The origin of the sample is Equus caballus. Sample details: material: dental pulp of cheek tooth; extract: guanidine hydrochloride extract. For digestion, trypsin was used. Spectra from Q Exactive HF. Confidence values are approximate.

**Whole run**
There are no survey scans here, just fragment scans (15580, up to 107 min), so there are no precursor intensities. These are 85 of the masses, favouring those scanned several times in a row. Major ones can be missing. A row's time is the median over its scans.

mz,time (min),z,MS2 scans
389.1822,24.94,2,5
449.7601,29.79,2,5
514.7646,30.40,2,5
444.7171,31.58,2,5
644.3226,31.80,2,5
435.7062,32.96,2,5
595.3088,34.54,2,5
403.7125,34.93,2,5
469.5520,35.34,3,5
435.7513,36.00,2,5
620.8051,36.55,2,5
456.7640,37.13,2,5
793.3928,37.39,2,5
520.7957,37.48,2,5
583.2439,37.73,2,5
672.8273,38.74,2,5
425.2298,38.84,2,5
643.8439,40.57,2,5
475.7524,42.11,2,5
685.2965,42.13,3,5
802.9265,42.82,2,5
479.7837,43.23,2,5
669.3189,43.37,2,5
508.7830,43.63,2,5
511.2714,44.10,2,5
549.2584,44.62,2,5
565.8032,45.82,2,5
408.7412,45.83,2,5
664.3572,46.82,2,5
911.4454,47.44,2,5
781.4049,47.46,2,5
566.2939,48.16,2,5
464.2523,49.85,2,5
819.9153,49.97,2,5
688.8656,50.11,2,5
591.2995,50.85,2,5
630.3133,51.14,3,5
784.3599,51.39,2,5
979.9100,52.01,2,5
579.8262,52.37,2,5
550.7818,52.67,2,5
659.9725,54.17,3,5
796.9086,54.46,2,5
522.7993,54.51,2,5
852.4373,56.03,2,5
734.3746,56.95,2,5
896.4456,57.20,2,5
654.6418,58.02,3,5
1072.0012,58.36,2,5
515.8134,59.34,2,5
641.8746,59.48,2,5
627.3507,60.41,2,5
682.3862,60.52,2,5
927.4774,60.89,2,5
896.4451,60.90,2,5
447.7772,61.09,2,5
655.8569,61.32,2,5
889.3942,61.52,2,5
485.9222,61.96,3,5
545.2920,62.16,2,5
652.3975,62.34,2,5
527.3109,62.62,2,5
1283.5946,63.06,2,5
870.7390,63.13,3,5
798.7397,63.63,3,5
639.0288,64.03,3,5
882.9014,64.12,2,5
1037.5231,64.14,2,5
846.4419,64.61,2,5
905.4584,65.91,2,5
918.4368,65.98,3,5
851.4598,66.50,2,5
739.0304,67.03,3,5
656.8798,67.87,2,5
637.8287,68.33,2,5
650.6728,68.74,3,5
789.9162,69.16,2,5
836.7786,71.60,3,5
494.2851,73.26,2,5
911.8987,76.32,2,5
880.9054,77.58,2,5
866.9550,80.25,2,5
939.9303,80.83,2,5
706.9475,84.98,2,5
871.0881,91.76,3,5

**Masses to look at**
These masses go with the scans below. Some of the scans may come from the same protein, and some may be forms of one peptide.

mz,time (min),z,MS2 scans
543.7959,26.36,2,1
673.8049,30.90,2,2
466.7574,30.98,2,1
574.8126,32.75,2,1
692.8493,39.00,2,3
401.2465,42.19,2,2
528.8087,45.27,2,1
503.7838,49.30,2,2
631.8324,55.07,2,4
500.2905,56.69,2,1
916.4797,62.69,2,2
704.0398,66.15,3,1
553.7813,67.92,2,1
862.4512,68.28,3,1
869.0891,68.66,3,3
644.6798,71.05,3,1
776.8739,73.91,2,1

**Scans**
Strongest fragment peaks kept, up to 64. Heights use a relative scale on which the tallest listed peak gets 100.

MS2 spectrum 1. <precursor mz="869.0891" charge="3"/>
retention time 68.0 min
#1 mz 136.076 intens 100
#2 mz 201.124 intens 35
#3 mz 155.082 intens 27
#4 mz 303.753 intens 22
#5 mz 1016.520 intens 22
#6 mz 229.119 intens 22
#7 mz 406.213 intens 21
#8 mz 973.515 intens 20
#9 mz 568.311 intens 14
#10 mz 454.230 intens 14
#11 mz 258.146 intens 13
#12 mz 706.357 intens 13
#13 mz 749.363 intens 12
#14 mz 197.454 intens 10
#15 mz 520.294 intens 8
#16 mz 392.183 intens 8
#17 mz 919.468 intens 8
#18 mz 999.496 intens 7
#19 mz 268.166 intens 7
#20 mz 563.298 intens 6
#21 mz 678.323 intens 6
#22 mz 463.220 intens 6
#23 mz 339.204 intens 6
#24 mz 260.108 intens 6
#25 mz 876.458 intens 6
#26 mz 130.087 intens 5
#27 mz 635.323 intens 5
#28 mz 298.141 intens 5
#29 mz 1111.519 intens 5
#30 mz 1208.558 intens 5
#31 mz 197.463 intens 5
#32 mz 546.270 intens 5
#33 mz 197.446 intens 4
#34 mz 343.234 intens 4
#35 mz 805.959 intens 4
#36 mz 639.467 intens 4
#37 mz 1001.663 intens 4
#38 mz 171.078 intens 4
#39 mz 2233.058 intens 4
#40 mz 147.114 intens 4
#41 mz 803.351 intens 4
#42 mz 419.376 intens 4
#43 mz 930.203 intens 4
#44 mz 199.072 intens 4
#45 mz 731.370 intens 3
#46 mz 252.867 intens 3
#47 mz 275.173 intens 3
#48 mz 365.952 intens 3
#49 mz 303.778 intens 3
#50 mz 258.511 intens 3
Leading candidate: DLYANTVLSGGSTM(+15.99)YPGIADR(+0.98)MQK, uncertain
Protein: a variant or close relative of Actin, cytoplasmic 1 (ACTB, P60708), if the peptide is right
Peak labels: 130.09 y1-NH3 | 136.08 immonium Y | 147.11 y1 | 155.08 PG internal | 201.12 a2 | 229.12 b2 | 258.15 y2-NH3 | 260.11 MQ internal | 268.17 PGI internal | 275.17 y2 | 339.20 PGIA internal | 392.18 b3 | 406.21 y3 | 454.23 PGIAD internal | 463.22 b4 | 546.27 y4-NH3 | 563.30 y4 | 749.36 y6 | 919.47 y8 | 999.50 y9-NH3 | 1016.52 y9

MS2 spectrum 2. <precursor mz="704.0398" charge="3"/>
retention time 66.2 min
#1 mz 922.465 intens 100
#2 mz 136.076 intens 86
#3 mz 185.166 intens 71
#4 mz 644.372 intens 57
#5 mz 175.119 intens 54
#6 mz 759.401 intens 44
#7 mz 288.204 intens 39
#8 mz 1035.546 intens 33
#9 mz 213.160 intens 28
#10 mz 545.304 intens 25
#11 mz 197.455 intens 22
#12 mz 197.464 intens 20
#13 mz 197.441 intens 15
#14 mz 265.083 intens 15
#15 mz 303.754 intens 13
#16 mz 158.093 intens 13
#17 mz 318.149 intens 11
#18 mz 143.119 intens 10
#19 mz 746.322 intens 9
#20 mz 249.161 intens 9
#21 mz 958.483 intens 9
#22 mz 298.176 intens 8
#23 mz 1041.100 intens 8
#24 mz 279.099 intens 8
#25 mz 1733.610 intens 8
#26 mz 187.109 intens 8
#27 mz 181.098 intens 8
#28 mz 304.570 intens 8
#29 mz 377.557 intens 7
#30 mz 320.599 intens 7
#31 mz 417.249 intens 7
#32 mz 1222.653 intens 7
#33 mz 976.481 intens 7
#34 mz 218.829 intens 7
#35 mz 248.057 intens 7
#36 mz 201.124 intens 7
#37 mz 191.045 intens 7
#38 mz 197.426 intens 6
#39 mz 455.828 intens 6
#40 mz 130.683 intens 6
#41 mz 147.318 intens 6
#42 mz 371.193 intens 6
Leading candidate: VILGM(+15.99)M(+15.99)TPTVLYDVQELR, secure
Protein: Annexin (ANXA4, F6S9R7)
Peak labels: 136.08 immonium Y | 158.09 y1-NH3 | 175.12 y1 | 185.17 a2 | 201.12 TV internal | 213.16 b2 | 279.10 YD internal | 288.20 y2 | 298.18 PTV internal | 318.15 LGM(+15.99) internal | 371.19 QEL internal | 417.25 y3 | 545.30 y4 | 644.37 y5 | 759.40 y6 | 922.47 y7 | 958.48 b9-H2O | 976.48 b9 | 1035.55 y8

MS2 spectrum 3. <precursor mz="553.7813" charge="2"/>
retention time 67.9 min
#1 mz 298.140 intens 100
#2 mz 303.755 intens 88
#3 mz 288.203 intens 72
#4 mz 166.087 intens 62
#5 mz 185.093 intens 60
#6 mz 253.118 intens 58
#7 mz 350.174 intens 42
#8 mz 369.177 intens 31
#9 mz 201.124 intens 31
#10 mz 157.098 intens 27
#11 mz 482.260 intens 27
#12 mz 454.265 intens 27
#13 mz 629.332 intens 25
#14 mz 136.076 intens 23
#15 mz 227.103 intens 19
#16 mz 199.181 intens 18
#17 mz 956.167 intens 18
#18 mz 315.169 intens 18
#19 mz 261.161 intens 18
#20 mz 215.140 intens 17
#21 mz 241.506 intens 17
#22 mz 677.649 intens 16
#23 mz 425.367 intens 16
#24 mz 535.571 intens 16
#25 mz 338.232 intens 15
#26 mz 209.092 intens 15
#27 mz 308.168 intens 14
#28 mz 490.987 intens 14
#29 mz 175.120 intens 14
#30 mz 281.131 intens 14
Leading candidate: APEALFQPSF, secure
Protein: a variant or close relative of Actin, cytoplasmic 1 (ACTB, P60708)
Peak labels: 166.09 y1 | 253.12 y2 | 298.14 b3 | 350.17 y3 | 369.18 b4 | 454.27 a5 | 482.26 b5 | 629.33 b6

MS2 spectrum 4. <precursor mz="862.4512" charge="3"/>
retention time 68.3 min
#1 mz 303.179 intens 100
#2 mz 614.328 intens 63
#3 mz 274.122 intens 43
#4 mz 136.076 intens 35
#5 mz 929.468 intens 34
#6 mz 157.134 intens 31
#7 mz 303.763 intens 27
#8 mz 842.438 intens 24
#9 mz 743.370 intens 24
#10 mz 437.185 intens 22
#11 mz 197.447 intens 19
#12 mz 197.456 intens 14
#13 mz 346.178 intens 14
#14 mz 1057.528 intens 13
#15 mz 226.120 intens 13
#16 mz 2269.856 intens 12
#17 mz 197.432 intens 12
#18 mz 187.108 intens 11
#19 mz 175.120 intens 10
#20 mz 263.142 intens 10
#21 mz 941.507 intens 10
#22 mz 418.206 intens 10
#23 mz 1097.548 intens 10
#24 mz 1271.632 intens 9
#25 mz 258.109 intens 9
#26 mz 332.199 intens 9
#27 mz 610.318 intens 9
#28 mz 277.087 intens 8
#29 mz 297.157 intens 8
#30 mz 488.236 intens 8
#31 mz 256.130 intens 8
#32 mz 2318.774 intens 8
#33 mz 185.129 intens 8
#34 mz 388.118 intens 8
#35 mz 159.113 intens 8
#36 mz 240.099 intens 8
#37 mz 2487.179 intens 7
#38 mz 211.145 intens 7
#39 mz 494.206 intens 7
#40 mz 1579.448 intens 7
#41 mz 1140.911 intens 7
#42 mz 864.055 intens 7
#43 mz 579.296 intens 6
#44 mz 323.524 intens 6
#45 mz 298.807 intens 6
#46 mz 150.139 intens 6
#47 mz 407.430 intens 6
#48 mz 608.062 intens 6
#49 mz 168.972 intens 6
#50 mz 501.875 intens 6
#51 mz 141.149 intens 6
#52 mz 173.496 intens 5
Leading candidate: AIFPQN(+0.98)GLVVSSVDVQSVEPVDQR as its M+1 isotope, probable
Protein: Major vault protein (MVP, F6Q698)
Peak labels: 157.13 a2 | 159.11 VS-CO internal | 175.12 y1 | 185.13 b2 | 187.11 VS internal | 226.12 PQ internal | 303.18 y2 | 332.20 b3 | 418.21 y3 | 610.32 PQN(+0.98)GLV internal | 614.33 y5 | 743.37 y6 | 842.44 b8 | 929.47 y8 | 941.51 b9 | 1057.53 y9 | 1271.63 y11

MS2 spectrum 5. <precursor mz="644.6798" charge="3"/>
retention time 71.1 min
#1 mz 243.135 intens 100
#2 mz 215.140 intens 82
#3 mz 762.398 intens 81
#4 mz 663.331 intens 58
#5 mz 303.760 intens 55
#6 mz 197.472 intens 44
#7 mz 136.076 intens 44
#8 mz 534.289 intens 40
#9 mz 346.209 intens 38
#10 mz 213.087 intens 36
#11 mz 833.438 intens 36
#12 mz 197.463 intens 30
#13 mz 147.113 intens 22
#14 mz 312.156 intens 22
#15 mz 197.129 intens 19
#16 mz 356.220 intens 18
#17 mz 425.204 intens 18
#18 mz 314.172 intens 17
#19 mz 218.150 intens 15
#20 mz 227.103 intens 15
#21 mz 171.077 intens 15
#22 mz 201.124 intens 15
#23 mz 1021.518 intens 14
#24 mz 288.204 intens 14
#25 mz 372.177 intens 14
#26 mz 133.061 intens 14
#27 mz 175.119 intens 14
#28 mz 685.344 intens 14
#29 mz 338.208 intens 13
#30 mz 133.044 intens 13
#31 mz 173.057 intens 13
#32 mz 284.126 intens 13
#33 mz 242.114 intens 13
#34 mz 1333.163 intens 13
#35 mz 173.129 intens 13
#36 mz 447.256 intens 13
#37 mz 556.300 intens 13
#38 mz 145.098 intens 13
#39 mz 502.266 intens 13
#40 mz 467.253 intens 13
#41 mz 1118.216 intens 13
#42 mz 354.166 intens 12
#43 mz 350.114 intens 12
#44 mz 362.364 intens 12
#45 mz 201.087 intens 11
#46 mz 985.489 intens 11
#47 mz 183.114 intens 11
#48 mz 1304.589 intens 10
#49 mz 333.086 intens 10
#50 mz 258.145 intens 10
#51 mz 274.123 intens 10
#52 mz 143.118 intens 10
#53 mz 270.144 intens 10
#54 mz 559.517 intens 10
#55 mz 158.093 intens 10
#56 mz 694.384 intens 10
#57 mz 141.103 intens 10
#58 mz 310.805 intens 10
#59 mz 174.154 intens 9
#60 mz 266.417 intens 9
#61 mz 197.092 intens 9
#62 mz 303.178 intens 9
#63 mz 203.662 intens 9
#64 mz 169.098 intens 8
Leading candidate: ELLELEALSTAVESTGAAK, secure
Protein: Major vault protein (MVP, F6Q698)
Peak labels: 145.10 y3^2 | 147.11 y1 | 201.09 EA internal | 201.12 y2-NH3 | 215.14 a2 | 218.15 y2 | 243.14 b2 | 314.17 LEA internal | 338.21 b3-H2O | 346.21 y4 | 354.17 ELE-H2O internal | 356.22 b3 | 372.18 ELE internal | 447.26 y5 | 467.25 b4-H2O | 534.29 y6 | 663.33 y7 | 762.40 y8 | 833.44 y9 | 1021.52 y11

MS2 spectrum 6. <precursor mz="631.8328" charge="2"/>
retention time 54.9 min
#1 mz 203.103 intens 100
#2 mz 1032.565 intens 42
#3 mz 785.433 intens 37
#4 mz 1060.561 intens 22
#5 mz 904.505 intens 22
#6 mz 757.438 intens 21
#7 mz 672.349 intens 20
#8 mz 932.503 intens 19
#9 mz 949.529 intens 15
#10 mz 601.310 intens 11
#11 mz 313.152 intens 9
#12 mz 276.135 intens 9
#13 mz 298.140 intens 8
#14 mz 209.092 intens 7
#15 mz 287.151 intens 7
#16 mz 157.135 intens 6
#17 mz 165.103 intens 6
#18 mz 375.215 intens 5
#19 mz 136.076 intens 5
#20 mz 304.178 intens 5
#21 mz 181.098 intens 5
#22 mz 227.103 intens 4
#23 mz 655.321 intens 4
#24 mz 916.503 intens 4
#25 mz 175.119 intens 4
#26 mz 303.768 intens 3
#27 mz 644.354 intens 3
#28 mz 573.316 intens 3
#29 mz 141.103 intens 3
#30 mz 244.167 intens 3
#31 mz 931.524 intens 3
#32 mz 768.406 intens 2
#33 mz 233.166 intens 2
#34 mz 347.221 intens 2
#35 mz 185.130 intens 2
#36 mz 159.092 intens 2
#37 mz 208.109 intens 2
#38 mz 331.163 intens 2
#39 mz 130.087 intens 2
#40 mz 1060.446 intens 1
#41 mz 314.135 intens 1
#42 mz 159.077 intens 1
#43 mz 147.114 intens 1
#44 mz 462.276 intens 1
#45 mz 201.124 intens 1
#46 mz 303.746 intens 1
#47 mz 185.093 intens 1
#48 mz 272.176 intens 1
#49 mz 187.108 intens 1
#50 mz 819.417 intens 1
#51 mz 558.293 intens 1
Leading candidate: FRAPEALFQPS, secure
Protein: a variant or close relative of Actin, cytoplasmic 1 (ACTB, P60708)
Peak labels: 157.14 AL-CO internal | 185.09 y2-H2O | 185.13 AL internal | 203.10 y2 | 209.09 PE-H2O internal | 227.10 PE internal | 276.14 FQ internal | 287.15 b2-NH3 | 298.14 APE internal | 304.18 b2 | 313.15 y3-H2O | 314.14 y3-NH3 | 331.16 y3 | 347.22 a3 | 375.22 b3 | 558.29 y10^2 | 573.32 a5 | 601.31 b5 | 644.35 a6 | 655.32 b6-NH3 | 672.35 b6 | 757.44 a7 | 768.41 b7-NH3 | 785.43 b7 | 904.51 a8 | 932.50 b8 | 1032.57 a9 | 1060.56 b9

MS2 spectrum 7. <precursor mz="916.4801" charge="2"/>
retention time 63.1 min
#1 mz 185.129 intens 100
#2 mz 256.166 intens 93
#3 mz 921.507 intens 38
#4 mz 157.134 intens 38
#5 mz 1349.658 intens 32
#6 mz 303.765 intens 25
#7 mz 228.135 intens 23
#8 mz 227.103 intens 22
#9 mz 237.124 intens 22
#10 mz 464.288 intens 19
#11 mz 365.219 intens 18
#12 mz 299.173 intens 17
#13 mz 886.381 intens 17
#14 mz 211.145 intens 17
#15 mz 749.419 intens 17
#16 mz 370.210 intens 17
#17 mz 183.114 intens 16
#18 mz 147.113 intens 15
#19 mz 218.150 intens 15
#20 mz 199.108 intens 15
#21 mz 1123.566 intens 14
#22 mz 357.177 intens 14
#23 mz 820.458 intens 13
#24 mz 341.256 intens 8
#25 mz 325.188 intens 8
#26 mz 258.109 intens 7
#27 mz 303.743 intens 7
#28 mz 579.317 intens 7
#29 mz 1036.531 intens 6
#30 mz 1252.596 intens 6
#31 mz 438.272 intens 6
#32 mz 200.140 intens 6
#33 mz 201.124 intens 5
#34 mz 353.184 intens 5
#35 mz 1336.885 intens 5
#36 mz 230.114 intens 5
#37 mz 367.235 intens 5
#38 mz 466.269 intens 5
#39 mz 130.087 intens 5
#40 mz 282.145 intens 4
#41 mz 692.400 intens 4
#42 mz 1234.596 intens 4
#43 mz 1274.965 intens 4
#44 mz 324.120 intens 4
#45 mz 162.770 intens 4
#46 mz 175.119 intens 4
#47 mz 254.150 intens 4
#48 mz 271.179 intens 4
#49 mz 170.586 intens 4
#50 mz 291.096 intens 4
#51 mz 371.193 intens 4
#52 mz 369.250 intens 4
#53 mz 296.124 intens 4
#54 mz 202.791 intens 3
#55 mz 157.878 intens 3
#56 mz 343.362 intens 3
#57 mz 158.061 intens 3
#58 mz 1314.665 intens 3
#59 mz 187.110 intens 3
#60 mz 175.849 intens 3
Leading candidate: LAALNPESN(+0.98)TAGLDVFAK, secure
Protein: Chloride intracellular channel protein 1 (CLIC1, F6ZHQ5)
Peak labels: 130.09 y1-NH3 | 147.11 y1 | 157.13 a2 | 185.13 b2 | 199.11 PE-CO internal | 200.14 y2-H2O | 201.12 y2-NH3 | 218.15 y2 | 227.10 PE internal | 228.14 LN internal | 230.11 TAG internal | 256.17 b3 | 299.17 ALN internal | 325.19 LNP internal | 341.26 a4 | 357.18 AGLD internal | 365.22 y3 | 369.25 b4 | 370.21 AALN internal | 464.29 y4 | 466.27 b5-NH3 | 579.32 y5 | 692.40 y6 | 749.42 y7 | 820.46 y8 | 921.51 y9 | 1036.53 y10 | 1123.57 y11 | 1234.60 y12-H2O | 1349.66 y13

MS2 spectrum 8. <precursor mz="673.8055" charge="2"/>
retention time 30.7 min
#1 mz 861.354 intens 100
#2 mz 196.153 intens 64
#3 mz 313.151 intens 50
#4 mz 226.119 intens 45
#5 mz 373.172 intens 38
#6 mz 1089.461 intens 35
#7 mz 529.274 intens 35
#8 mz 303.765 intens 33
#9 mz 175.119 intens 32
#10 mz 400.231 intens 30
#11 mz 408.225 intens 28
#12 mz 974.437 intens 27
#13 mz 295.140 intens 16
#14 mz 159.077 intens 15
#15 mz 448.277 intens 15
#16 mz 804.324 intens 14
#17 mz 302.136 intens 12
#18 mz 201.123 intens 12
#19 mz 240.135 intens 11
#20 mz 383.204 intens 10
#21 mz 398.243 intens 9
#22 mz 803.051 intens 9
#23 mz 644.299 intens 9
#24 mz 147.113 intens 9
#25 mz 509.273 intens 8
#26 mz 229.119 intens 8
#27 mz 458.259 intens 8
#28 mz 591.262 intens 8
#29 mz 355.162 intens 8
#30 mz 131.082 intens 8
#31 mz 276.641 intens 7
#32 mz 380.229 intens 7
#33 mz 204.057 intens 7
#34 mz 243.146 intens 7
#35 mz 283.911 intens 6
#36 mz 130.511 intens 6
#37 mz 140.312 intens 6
Leading candidate: ASVDIGC(+57.02)DEPQR, secure
Protein: Uncharacterized protein (A0A3Q2HN88)
Peak labels: 131.08 a2 | 159.08 b2 | 175.12 y1 | 201.12 DI-CO internal | 226.12 PQ internal | 229.12 DI internal | 240.14 b3-H2O | 302.14 SVD internal | 355.16 b4-H2O | 373.17 b4 | 383.20 y3-NH3 | 400.23 y3 | 529.27 y4 | 644.30 y5 | 804.32 y6 | 861.35 y7 | 974.44 y8 | 1089.46 y9

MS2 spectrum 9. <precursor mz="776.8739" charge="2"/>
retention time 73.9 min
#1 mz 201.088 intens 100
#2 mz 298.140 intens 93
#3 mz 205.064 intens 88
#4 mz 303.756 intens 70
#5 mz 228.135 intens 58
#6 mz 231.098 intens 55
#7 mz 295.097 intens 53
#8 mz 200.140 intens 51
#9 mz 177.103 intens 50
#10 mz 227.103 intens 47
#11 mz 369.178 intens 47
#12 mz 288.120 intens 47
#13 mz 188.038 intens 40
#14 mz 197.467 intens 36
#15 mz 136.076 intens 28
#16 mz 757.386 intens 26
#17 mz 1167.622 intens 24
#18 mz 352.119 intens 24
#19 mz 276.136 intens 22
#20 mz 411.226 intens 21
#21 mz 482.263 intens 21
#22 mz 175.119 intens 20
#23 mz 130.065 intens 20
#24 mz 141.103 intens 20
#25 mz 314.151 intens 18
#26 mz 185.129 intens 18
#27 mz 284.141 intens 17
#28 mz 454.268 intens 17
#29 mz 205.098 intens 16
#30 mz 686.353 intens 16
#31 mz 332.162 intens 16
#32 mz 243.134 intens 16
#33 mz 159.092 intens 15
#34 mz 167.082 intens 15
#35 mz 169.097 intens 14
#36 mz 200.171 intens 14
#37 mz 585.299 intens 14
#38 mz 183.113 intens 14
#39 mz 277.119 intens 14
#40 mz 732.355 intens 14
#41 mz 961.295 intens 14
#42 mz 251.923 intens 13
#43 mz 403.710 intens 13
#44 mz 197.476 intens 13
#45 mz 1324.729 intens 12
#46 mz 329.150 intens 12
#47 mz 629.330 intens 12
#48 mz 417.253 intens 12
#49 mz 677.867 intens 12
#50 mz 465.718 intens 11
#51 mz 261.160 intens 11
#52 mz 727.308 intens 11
Compared with scan 3, the neutral mass is about 446.19 Da heavier. Shared peaks include that scan's b3, b4, b5 and b6.
Leading candidate: APEALFQPSFLGM(+15.99)E, secure
Protein: a variant or close relative of Actin, cytoplasmic 1 (ACTB, P60708)
Peak labels: 141.10 a2 | 169.10 b2 | 231.10 y2-CH4SO | 288.12 y3-CH4SO | 295.10 y2 | 298.14 b3 | 314.15 PSF-H2O internal | 332.16 PSF internal | 352.12 y3 | 369.18 b4 | 411.23 PEAL internal | 454.27 a5 | 482.26 b5 | 629.33 b6 | 686.35 PEALFQ internal | 732.36 y7-CH4SO | 757.39 b7

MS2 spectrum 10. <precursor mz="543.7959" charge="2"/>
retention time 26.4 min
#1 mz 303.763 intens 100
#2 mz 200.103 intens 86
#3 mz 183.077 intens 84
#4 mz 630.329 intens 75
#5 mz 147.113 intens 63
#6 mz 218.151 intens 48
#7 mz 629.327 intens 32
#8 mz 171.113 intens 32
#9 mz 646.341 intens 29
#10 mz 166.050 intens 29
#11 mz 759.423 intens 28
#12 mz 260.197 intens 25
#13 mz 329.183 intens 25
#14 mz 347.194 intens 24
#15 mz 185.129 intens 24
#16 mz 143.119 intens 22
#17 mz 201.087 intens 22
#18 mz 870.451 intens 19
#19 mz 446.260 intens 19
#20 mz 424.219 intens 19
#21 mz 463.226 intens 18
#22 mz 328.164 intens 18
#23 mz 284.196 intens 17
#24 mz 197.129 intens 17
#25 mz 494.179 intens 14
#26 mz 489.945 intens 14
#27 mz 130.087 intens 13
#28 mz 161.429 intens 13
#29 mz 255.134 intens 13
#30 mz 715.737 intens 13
Leading candidate: AQQLAEVEAK, secure
Protein: Major vault protein (MVP, F6Q698)
Peak labels: 130.09 y1-NH3 | 147.11 y1 | 183.08 b2-NH3 | 185.13 LA internal | 200.10 b2 | 201.09 AE internal | 218.15 y2 | 328.16 b3 | 329.18 y3-H2O | 347.19 y3 | 424.22 b4-NH3 | 446.26 y4 | 646.34 y6 | 759.42 y7 | 870.45 y8-NH3

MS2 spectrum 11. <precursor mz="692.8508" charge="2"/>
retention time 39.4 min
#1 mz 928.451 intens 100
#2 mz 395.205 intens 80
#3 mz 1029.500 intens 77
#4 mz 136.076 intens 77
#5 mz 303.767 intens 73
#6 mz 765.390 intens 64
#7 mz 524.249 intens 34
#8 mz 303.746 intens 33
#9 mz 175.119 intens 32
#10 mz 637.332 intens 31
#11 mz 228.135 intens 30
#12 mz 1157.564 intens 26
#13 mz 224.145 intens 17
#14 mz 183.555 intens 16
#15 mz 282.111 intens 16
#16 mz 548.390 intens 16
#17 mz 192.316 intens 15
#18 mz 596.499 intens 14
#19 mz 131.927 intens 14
Leading candidate: INQTYQLEYGR, secure
Protein: Annexin (ANXA4, F6S9R7)
Peak labels: 136.08 immonium Y | 175.12 y1 | 228.14 b2 | 395.21 y3 | 524.25 y4 | 637.33 y5 | 765.39 y6 | 928.45 y7 | 1029.50 y8 | 1157.56 y9

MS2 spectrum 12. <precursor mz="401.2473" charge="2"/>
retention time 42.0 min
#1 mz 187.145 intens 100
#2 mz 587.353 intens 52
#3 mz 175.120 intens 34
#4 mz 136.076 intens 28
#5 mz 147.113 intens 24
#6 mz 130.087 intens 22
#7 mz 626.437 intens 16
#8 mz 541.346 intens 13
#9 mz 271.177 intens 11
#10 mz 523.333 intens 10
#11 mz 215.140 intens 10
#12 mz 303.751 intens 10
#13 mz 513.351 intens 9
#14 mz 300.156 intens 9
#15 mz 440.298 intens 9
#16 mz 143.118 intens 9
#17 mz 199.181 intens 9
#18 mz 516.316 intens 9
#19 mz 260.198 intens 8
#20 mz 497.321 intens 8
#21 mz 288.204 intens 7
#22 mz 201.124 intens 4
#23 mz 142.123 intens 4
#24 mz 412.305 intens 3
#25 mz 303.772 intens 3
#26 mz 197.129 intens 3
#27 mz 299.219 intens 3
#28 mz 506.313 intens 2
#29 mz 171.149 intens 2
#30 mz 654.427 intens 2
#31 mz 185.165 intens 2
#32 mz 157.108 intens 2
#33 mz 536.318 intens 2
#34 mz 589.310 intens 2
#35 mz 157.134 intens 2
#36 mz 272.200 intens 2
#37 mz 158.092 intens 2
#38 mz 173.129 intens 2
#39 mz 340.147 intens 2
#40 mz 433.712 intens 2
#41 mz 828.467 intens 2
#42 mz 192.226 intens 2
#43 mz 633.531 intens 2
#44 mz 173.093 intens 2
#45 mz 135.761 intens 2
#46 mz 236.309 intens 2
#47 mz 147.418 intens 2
Leading candidate: TIADIIR, favoured
Protein: T-complex protein 1 subunit gamma (CCT3, A0A5F5PWF7), if the peptide is right
Peak labels: 157.11 y1-H2O | 158.09 y1-NH3 | 175.12 y1 | 187.15 a2 | 197.13 b2-H2O | 215.14 b2 | 271.18 y2-NH3 | 288.20 y2 | 300.16 IAD internal | 516.32 y4 | 587.35 y5

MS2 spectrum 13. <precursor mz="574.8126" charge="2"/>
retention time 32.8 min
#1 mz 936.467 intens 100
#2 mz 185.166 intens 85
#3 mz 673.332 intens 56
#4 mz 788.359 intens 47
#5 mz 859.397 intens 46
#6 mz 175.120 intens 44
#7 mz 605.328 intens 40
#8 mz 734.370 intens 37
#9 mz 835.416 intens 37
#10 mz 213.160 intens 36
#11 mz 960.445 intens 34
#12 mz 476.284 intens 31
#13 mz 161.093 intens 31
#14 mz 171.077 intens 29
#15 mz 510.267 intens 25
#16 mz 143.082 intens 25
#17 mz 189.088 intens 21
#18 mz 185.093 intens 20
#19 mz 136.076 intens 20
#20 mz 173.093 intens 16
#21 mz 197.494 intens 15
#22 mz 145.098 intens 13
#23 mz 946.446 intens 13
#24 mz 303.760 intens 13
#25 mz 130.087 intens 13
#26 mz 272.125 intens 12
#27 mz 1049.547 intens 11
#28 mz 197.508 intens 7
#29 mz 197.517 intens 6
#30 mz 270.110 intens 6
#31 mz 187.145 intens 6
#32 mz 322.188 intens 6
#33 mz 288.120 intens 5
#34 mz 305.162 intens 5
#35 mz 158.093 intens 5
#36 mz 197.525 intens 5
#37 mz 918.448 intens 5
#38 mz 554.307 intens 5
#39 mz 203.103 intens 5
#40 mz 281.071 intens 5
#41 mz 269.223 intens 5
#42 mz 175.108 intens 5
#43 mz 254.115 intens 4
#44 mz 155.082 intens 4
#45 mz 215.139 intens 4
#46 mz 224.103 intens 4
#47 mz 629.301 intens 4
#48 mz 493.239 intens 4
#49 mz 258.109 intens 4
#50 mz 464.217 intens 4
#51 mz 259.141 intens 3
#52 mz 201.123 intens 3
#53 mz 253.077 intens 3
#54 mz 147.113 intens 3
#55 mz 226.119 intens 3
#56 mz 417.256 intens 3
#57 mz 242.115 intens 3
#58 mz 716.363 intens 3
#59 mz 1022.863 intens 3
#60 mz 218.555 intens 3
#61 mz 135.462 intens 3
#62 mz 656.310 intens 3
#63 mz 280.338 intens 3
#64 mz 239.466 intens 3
Leading candidate: VLTTEESLTR, secure
Protein: C5a anaphylatoxin chemotactic receptor 1 (C5AR1, A0A9L0R542)
Peak labels: 158.09 y1-NH3 | 175.11 TT-CO internal | 175.12 y1 | 185.09 TT-H2O internal | 185.17 a2 | 187.15 LT-CO internal | 201.12 SL internal | 203.10 TT internal | 213.16 b2 | 215.14 LT internal | 259.14 y2-NH3 | 476.28 y4 | 605.33 y5 | 716.36 y6-H2O | 734.37 y6 | 835.42 y7 | 918.45 y8-H2O | 936.47 y8 | 1049.55 y9
Likely also present: TSTADYSTFR [z=2] - 189.09 b2 | 322.19 y2 | 510.27 y4 | 673.33 y5 | 788.36 y6 | 859.40 y7 | 960.45 y8

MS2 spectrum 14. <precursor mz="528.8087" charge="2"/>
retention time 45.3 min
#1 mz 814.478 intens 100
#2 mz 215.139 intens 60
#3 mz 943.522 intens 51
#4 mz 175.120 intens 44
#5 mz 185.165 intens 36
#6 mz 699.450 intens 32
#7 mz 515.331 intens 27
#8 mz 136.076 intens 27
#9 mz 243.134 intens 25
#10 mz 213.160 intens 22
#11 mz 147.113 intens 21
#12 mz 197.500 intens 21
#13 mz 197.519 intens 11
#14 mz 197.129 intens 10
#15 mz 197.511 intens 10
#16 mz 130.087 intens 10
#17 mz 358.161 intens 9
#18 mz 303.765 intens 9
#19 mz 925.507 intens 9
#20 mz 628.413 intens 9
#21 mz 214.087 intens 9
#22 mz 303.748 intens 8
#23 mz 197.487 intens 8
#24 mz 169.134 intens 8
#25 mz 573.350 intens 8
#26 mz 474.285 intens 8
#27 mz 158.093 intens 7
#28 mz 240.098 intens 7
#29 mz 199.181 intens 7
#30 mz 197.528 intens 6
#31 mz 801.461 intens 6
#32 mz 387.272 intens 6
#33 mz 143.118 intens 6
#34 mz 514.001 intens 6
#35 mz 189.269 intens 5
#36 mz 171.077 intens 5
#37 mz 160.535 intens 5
Leading candidate: IEDAIQVLR, secure
Protein: diphosphoinositol-polyphosphate diphosphatase (NUDT3, A0A9L0RH04)
Peak labels: 158.09 y1-NH3 | 175.12 y1 | 185.17 VL-CO internal | 213.16 VL internal | 215.14 a2 | 243.13 b2 | 358.16 b3 | 387.27 y3 | 515.33 y4 | 628.41 y5 | 699.45 y6 | 814.48 y7 | 925.51 y8-H2O | 943.52 y8

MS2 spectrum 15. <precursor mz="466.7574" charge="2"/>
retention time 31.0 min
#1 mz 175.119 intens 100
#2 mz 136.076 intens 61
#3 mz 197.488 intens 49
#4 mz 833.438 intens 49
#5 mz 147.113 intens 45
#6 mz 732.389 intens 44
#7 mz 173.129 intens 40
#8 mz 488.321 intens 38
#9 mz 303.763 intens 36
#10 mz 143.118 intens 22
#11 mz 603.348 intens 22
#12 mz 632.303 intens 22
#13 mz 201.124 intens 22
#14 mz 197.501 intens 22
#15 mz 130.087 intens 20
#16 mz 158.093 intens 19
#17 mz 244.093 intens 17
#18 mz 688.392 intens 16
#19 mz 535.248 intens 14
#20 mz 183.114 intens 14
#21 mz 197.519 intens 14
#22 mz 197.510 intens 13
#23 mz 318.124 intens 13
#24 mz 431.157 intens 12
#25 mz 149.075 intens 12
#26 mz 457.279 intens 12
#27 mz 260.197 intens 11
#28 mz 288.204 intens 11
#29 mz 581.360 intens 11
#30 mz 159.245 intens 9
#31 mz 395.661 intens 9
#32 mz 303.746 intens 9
Leading candidate: VTEDSIIR, secure
Protein: Major vault protein (MVP, F6Q698)
Peak labels: 158.09 y1-NH3 | 173.13 a2 | 175.12 y1 | 183.11 b2-H2O | 201.12 b2 | 288.20 y2 | 488.32 y4 | 603.35 y5 | 732.39 y6 | 833.44 y7

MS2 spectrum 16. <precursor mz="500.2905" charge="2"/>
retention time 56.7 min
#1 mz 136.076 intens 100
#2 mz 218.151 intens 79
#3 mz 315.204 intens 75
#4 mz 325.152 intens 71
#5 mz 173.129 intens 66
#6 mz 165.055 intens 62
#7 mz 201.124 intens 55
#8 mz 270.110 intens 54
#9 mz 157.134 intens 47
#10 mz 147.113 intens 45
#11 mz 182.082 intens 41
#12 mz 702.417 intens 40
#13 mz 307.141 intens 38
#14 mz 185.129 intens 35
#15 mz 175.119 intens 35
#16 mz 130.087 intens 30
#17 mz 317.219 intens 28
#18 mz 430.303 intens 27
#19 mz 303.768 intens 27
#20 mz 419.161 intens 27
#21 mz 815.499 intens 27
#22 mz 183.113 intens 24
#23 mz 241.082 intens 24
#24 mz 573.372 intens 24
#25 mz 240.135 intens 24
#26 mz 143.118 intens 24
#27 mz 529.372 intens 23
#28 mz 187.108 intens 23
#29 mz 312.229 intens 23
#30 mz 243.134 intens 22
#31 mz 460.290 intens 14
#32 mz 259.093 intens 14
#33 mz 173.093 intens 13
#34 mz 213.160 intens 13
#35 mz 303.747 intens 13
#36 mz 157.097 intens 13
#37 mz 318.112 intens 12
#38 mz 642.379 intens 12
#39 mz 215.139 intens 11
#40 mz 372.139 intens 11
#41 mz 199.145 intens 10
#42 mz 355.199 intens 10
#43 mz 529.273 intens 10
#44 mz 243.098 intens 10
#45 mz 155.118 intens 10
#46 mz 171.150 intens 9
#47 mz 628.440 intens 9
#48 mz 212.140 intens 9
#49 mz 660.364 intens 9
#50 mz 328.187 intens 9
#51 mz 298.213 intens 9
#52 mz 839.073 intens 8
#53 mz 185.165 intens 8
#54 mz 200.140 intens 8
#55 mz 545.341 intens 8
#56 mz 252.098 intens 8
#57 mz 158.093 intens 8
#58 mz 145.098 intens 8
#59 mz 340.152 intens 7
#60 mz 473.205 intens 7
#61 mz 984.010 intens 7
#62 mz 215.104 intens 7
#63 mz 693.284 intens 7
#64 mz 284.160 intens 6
Leading candidate: (+42.01)-AEEVVLVAK, secure
Protein: Interleukin 20 receptor subunit beta (IL20RB, F6WFB5)
Peak labels: 130.09 y1-NH3 | 147.11 y1 | 200.14 y2-H2O | 201.12 y2-NH3 | 215.10 a2 | 218.15 y2 | 243.10 b2 | 312.23 VVL internal | 317.22 y3 | 328.19 EVV internal | 372.14 b3 | 430.30 y4 | 529.37 y5 | 628.44 y6
Likely also present: ALIEILATR [z=2] - 175.12 y1 | 185.13 b2 | 298.21 b3 | 460.29 y4 | 573.37 y5 | 702.42 y6 | 815.50 y7

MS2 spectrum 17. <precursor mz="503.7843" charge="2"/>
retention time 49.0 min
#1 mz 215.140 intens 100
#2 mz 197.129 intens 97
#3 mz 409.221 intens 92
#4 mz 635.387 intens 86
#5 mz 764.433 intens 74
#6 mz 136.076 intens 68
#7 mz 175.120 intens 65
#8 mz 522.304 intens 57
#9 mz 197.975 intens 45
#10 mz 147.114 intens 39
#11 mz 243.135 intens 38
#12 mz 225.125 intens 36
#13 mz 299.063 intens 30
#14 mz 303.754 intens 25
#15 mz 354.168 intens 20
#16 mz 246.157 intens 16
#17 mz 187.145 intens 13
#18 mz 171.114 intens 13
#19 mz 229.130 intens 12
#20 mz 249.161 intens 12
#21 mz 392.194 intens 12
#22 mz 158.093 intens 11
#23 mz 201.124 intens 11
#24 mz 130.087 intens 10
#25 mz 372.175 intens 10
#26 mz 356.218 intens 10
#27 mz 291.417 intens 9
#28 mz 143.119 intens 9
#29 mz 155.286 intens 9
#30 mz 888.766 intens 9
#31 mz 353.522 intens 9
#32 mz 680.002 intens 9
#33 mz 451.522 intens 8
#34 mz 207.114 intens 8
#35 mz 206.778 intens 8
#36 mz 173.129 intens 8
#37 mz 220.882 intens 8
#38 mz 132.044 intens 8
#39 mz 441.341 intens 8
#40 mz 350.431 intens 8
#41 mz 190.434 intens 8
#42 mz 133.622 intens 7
Leading candidate: ELELIYAR, secure
Protein: Major vault protein (MVP, F6Q698)
Peak labels: 136.08 immonium Y | 158.09 y1-NH3 | 175.12 y1 | 215.14 a2 | 225.13 b2-H2O | 229.13 y2-NH3 | 243.14 b2 | 246.16 y2 | 354.17 b3-H2O | 356.22 LEL internal | 372.18 b3 | 392.19 y3-NH3 | 409.22 y3 | 522.30 y4 | 635.39 y5 | 764.43 y6

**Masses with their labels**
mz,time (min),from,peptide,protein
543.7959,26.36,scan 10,AQQLAEVEAK,MVP
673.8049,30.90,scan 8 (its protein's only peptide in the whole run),ASVDIGC(+57.02)DEPQR,Uncharacterized protein (A0A3Q2HN88) (rests on one peptide)
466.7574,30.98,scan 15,VTEDSIIR,MVP
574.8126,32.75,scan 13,VLTTEESLTR,C5AR1
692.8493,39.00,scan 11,INQTYQLEYGR,ANXA4
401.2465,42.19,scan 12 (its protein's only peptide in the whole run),TIADIIR (uncertain),"CCT3, if the peptide is right (rests on one peptide)"
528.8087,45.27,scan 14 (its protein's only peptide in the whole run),IEDAIQVLR,NUDT3 (rests on one peptide)
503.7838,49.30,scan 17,ELELIYAR,MVP
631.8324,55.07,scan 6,FRAPEALFQPS,a variant or close relative of ACTB
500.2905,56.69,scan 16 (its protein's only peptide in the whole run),(+42.01)-AEEVVLVAK,IL20RB (rests on one peptide)
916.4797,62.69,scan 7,LAALNPESN(+0.98)TAGLDVFAK,CLIC1
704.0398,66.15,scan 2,VILGM(+15.99)M(+15.99)TPTVLYDVQELR,ANXA4
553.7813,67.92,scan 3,APEALFQPSF,a variant or close relative of ACTB
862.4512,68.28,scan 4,AIFPQN(+0.98)GLVVSSVDVQSVEPVDQR as its M+1 isotope,MVP
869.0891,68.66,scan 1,DLYANTVLSGGSTM(+15.99)YPGIADR(+0.98)MQK (only a guess),"a variant or close relative of ACTB, if the peptide is right"
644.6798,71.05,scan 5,ELLELEALSTAVESTGAAK,MVP
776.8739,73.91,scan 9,APEALFQPSFLGM(+15.99)E,a variant or close relative of ACTB

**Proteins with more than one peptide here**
- Scans 2 and 11: 2 peptides of Annexin (ANXA4, F6S9R7). These scans cover residues 81-98 and 126-136 of its 321 residues.
- Scans 3, 6 and 9: 3 peptides of Actin, cytoplasmic 1 (ACTB, P60708) or of its close relatives. Scan 1 may belong here too.
- Scans 4, 5, 10, 15 and 17: 5 peptides of Major vault protein (MVP, F6Q698). These scans cover residues 24-31, 648-671, 727-745, 789-796 and 806-815 of its 912 residues.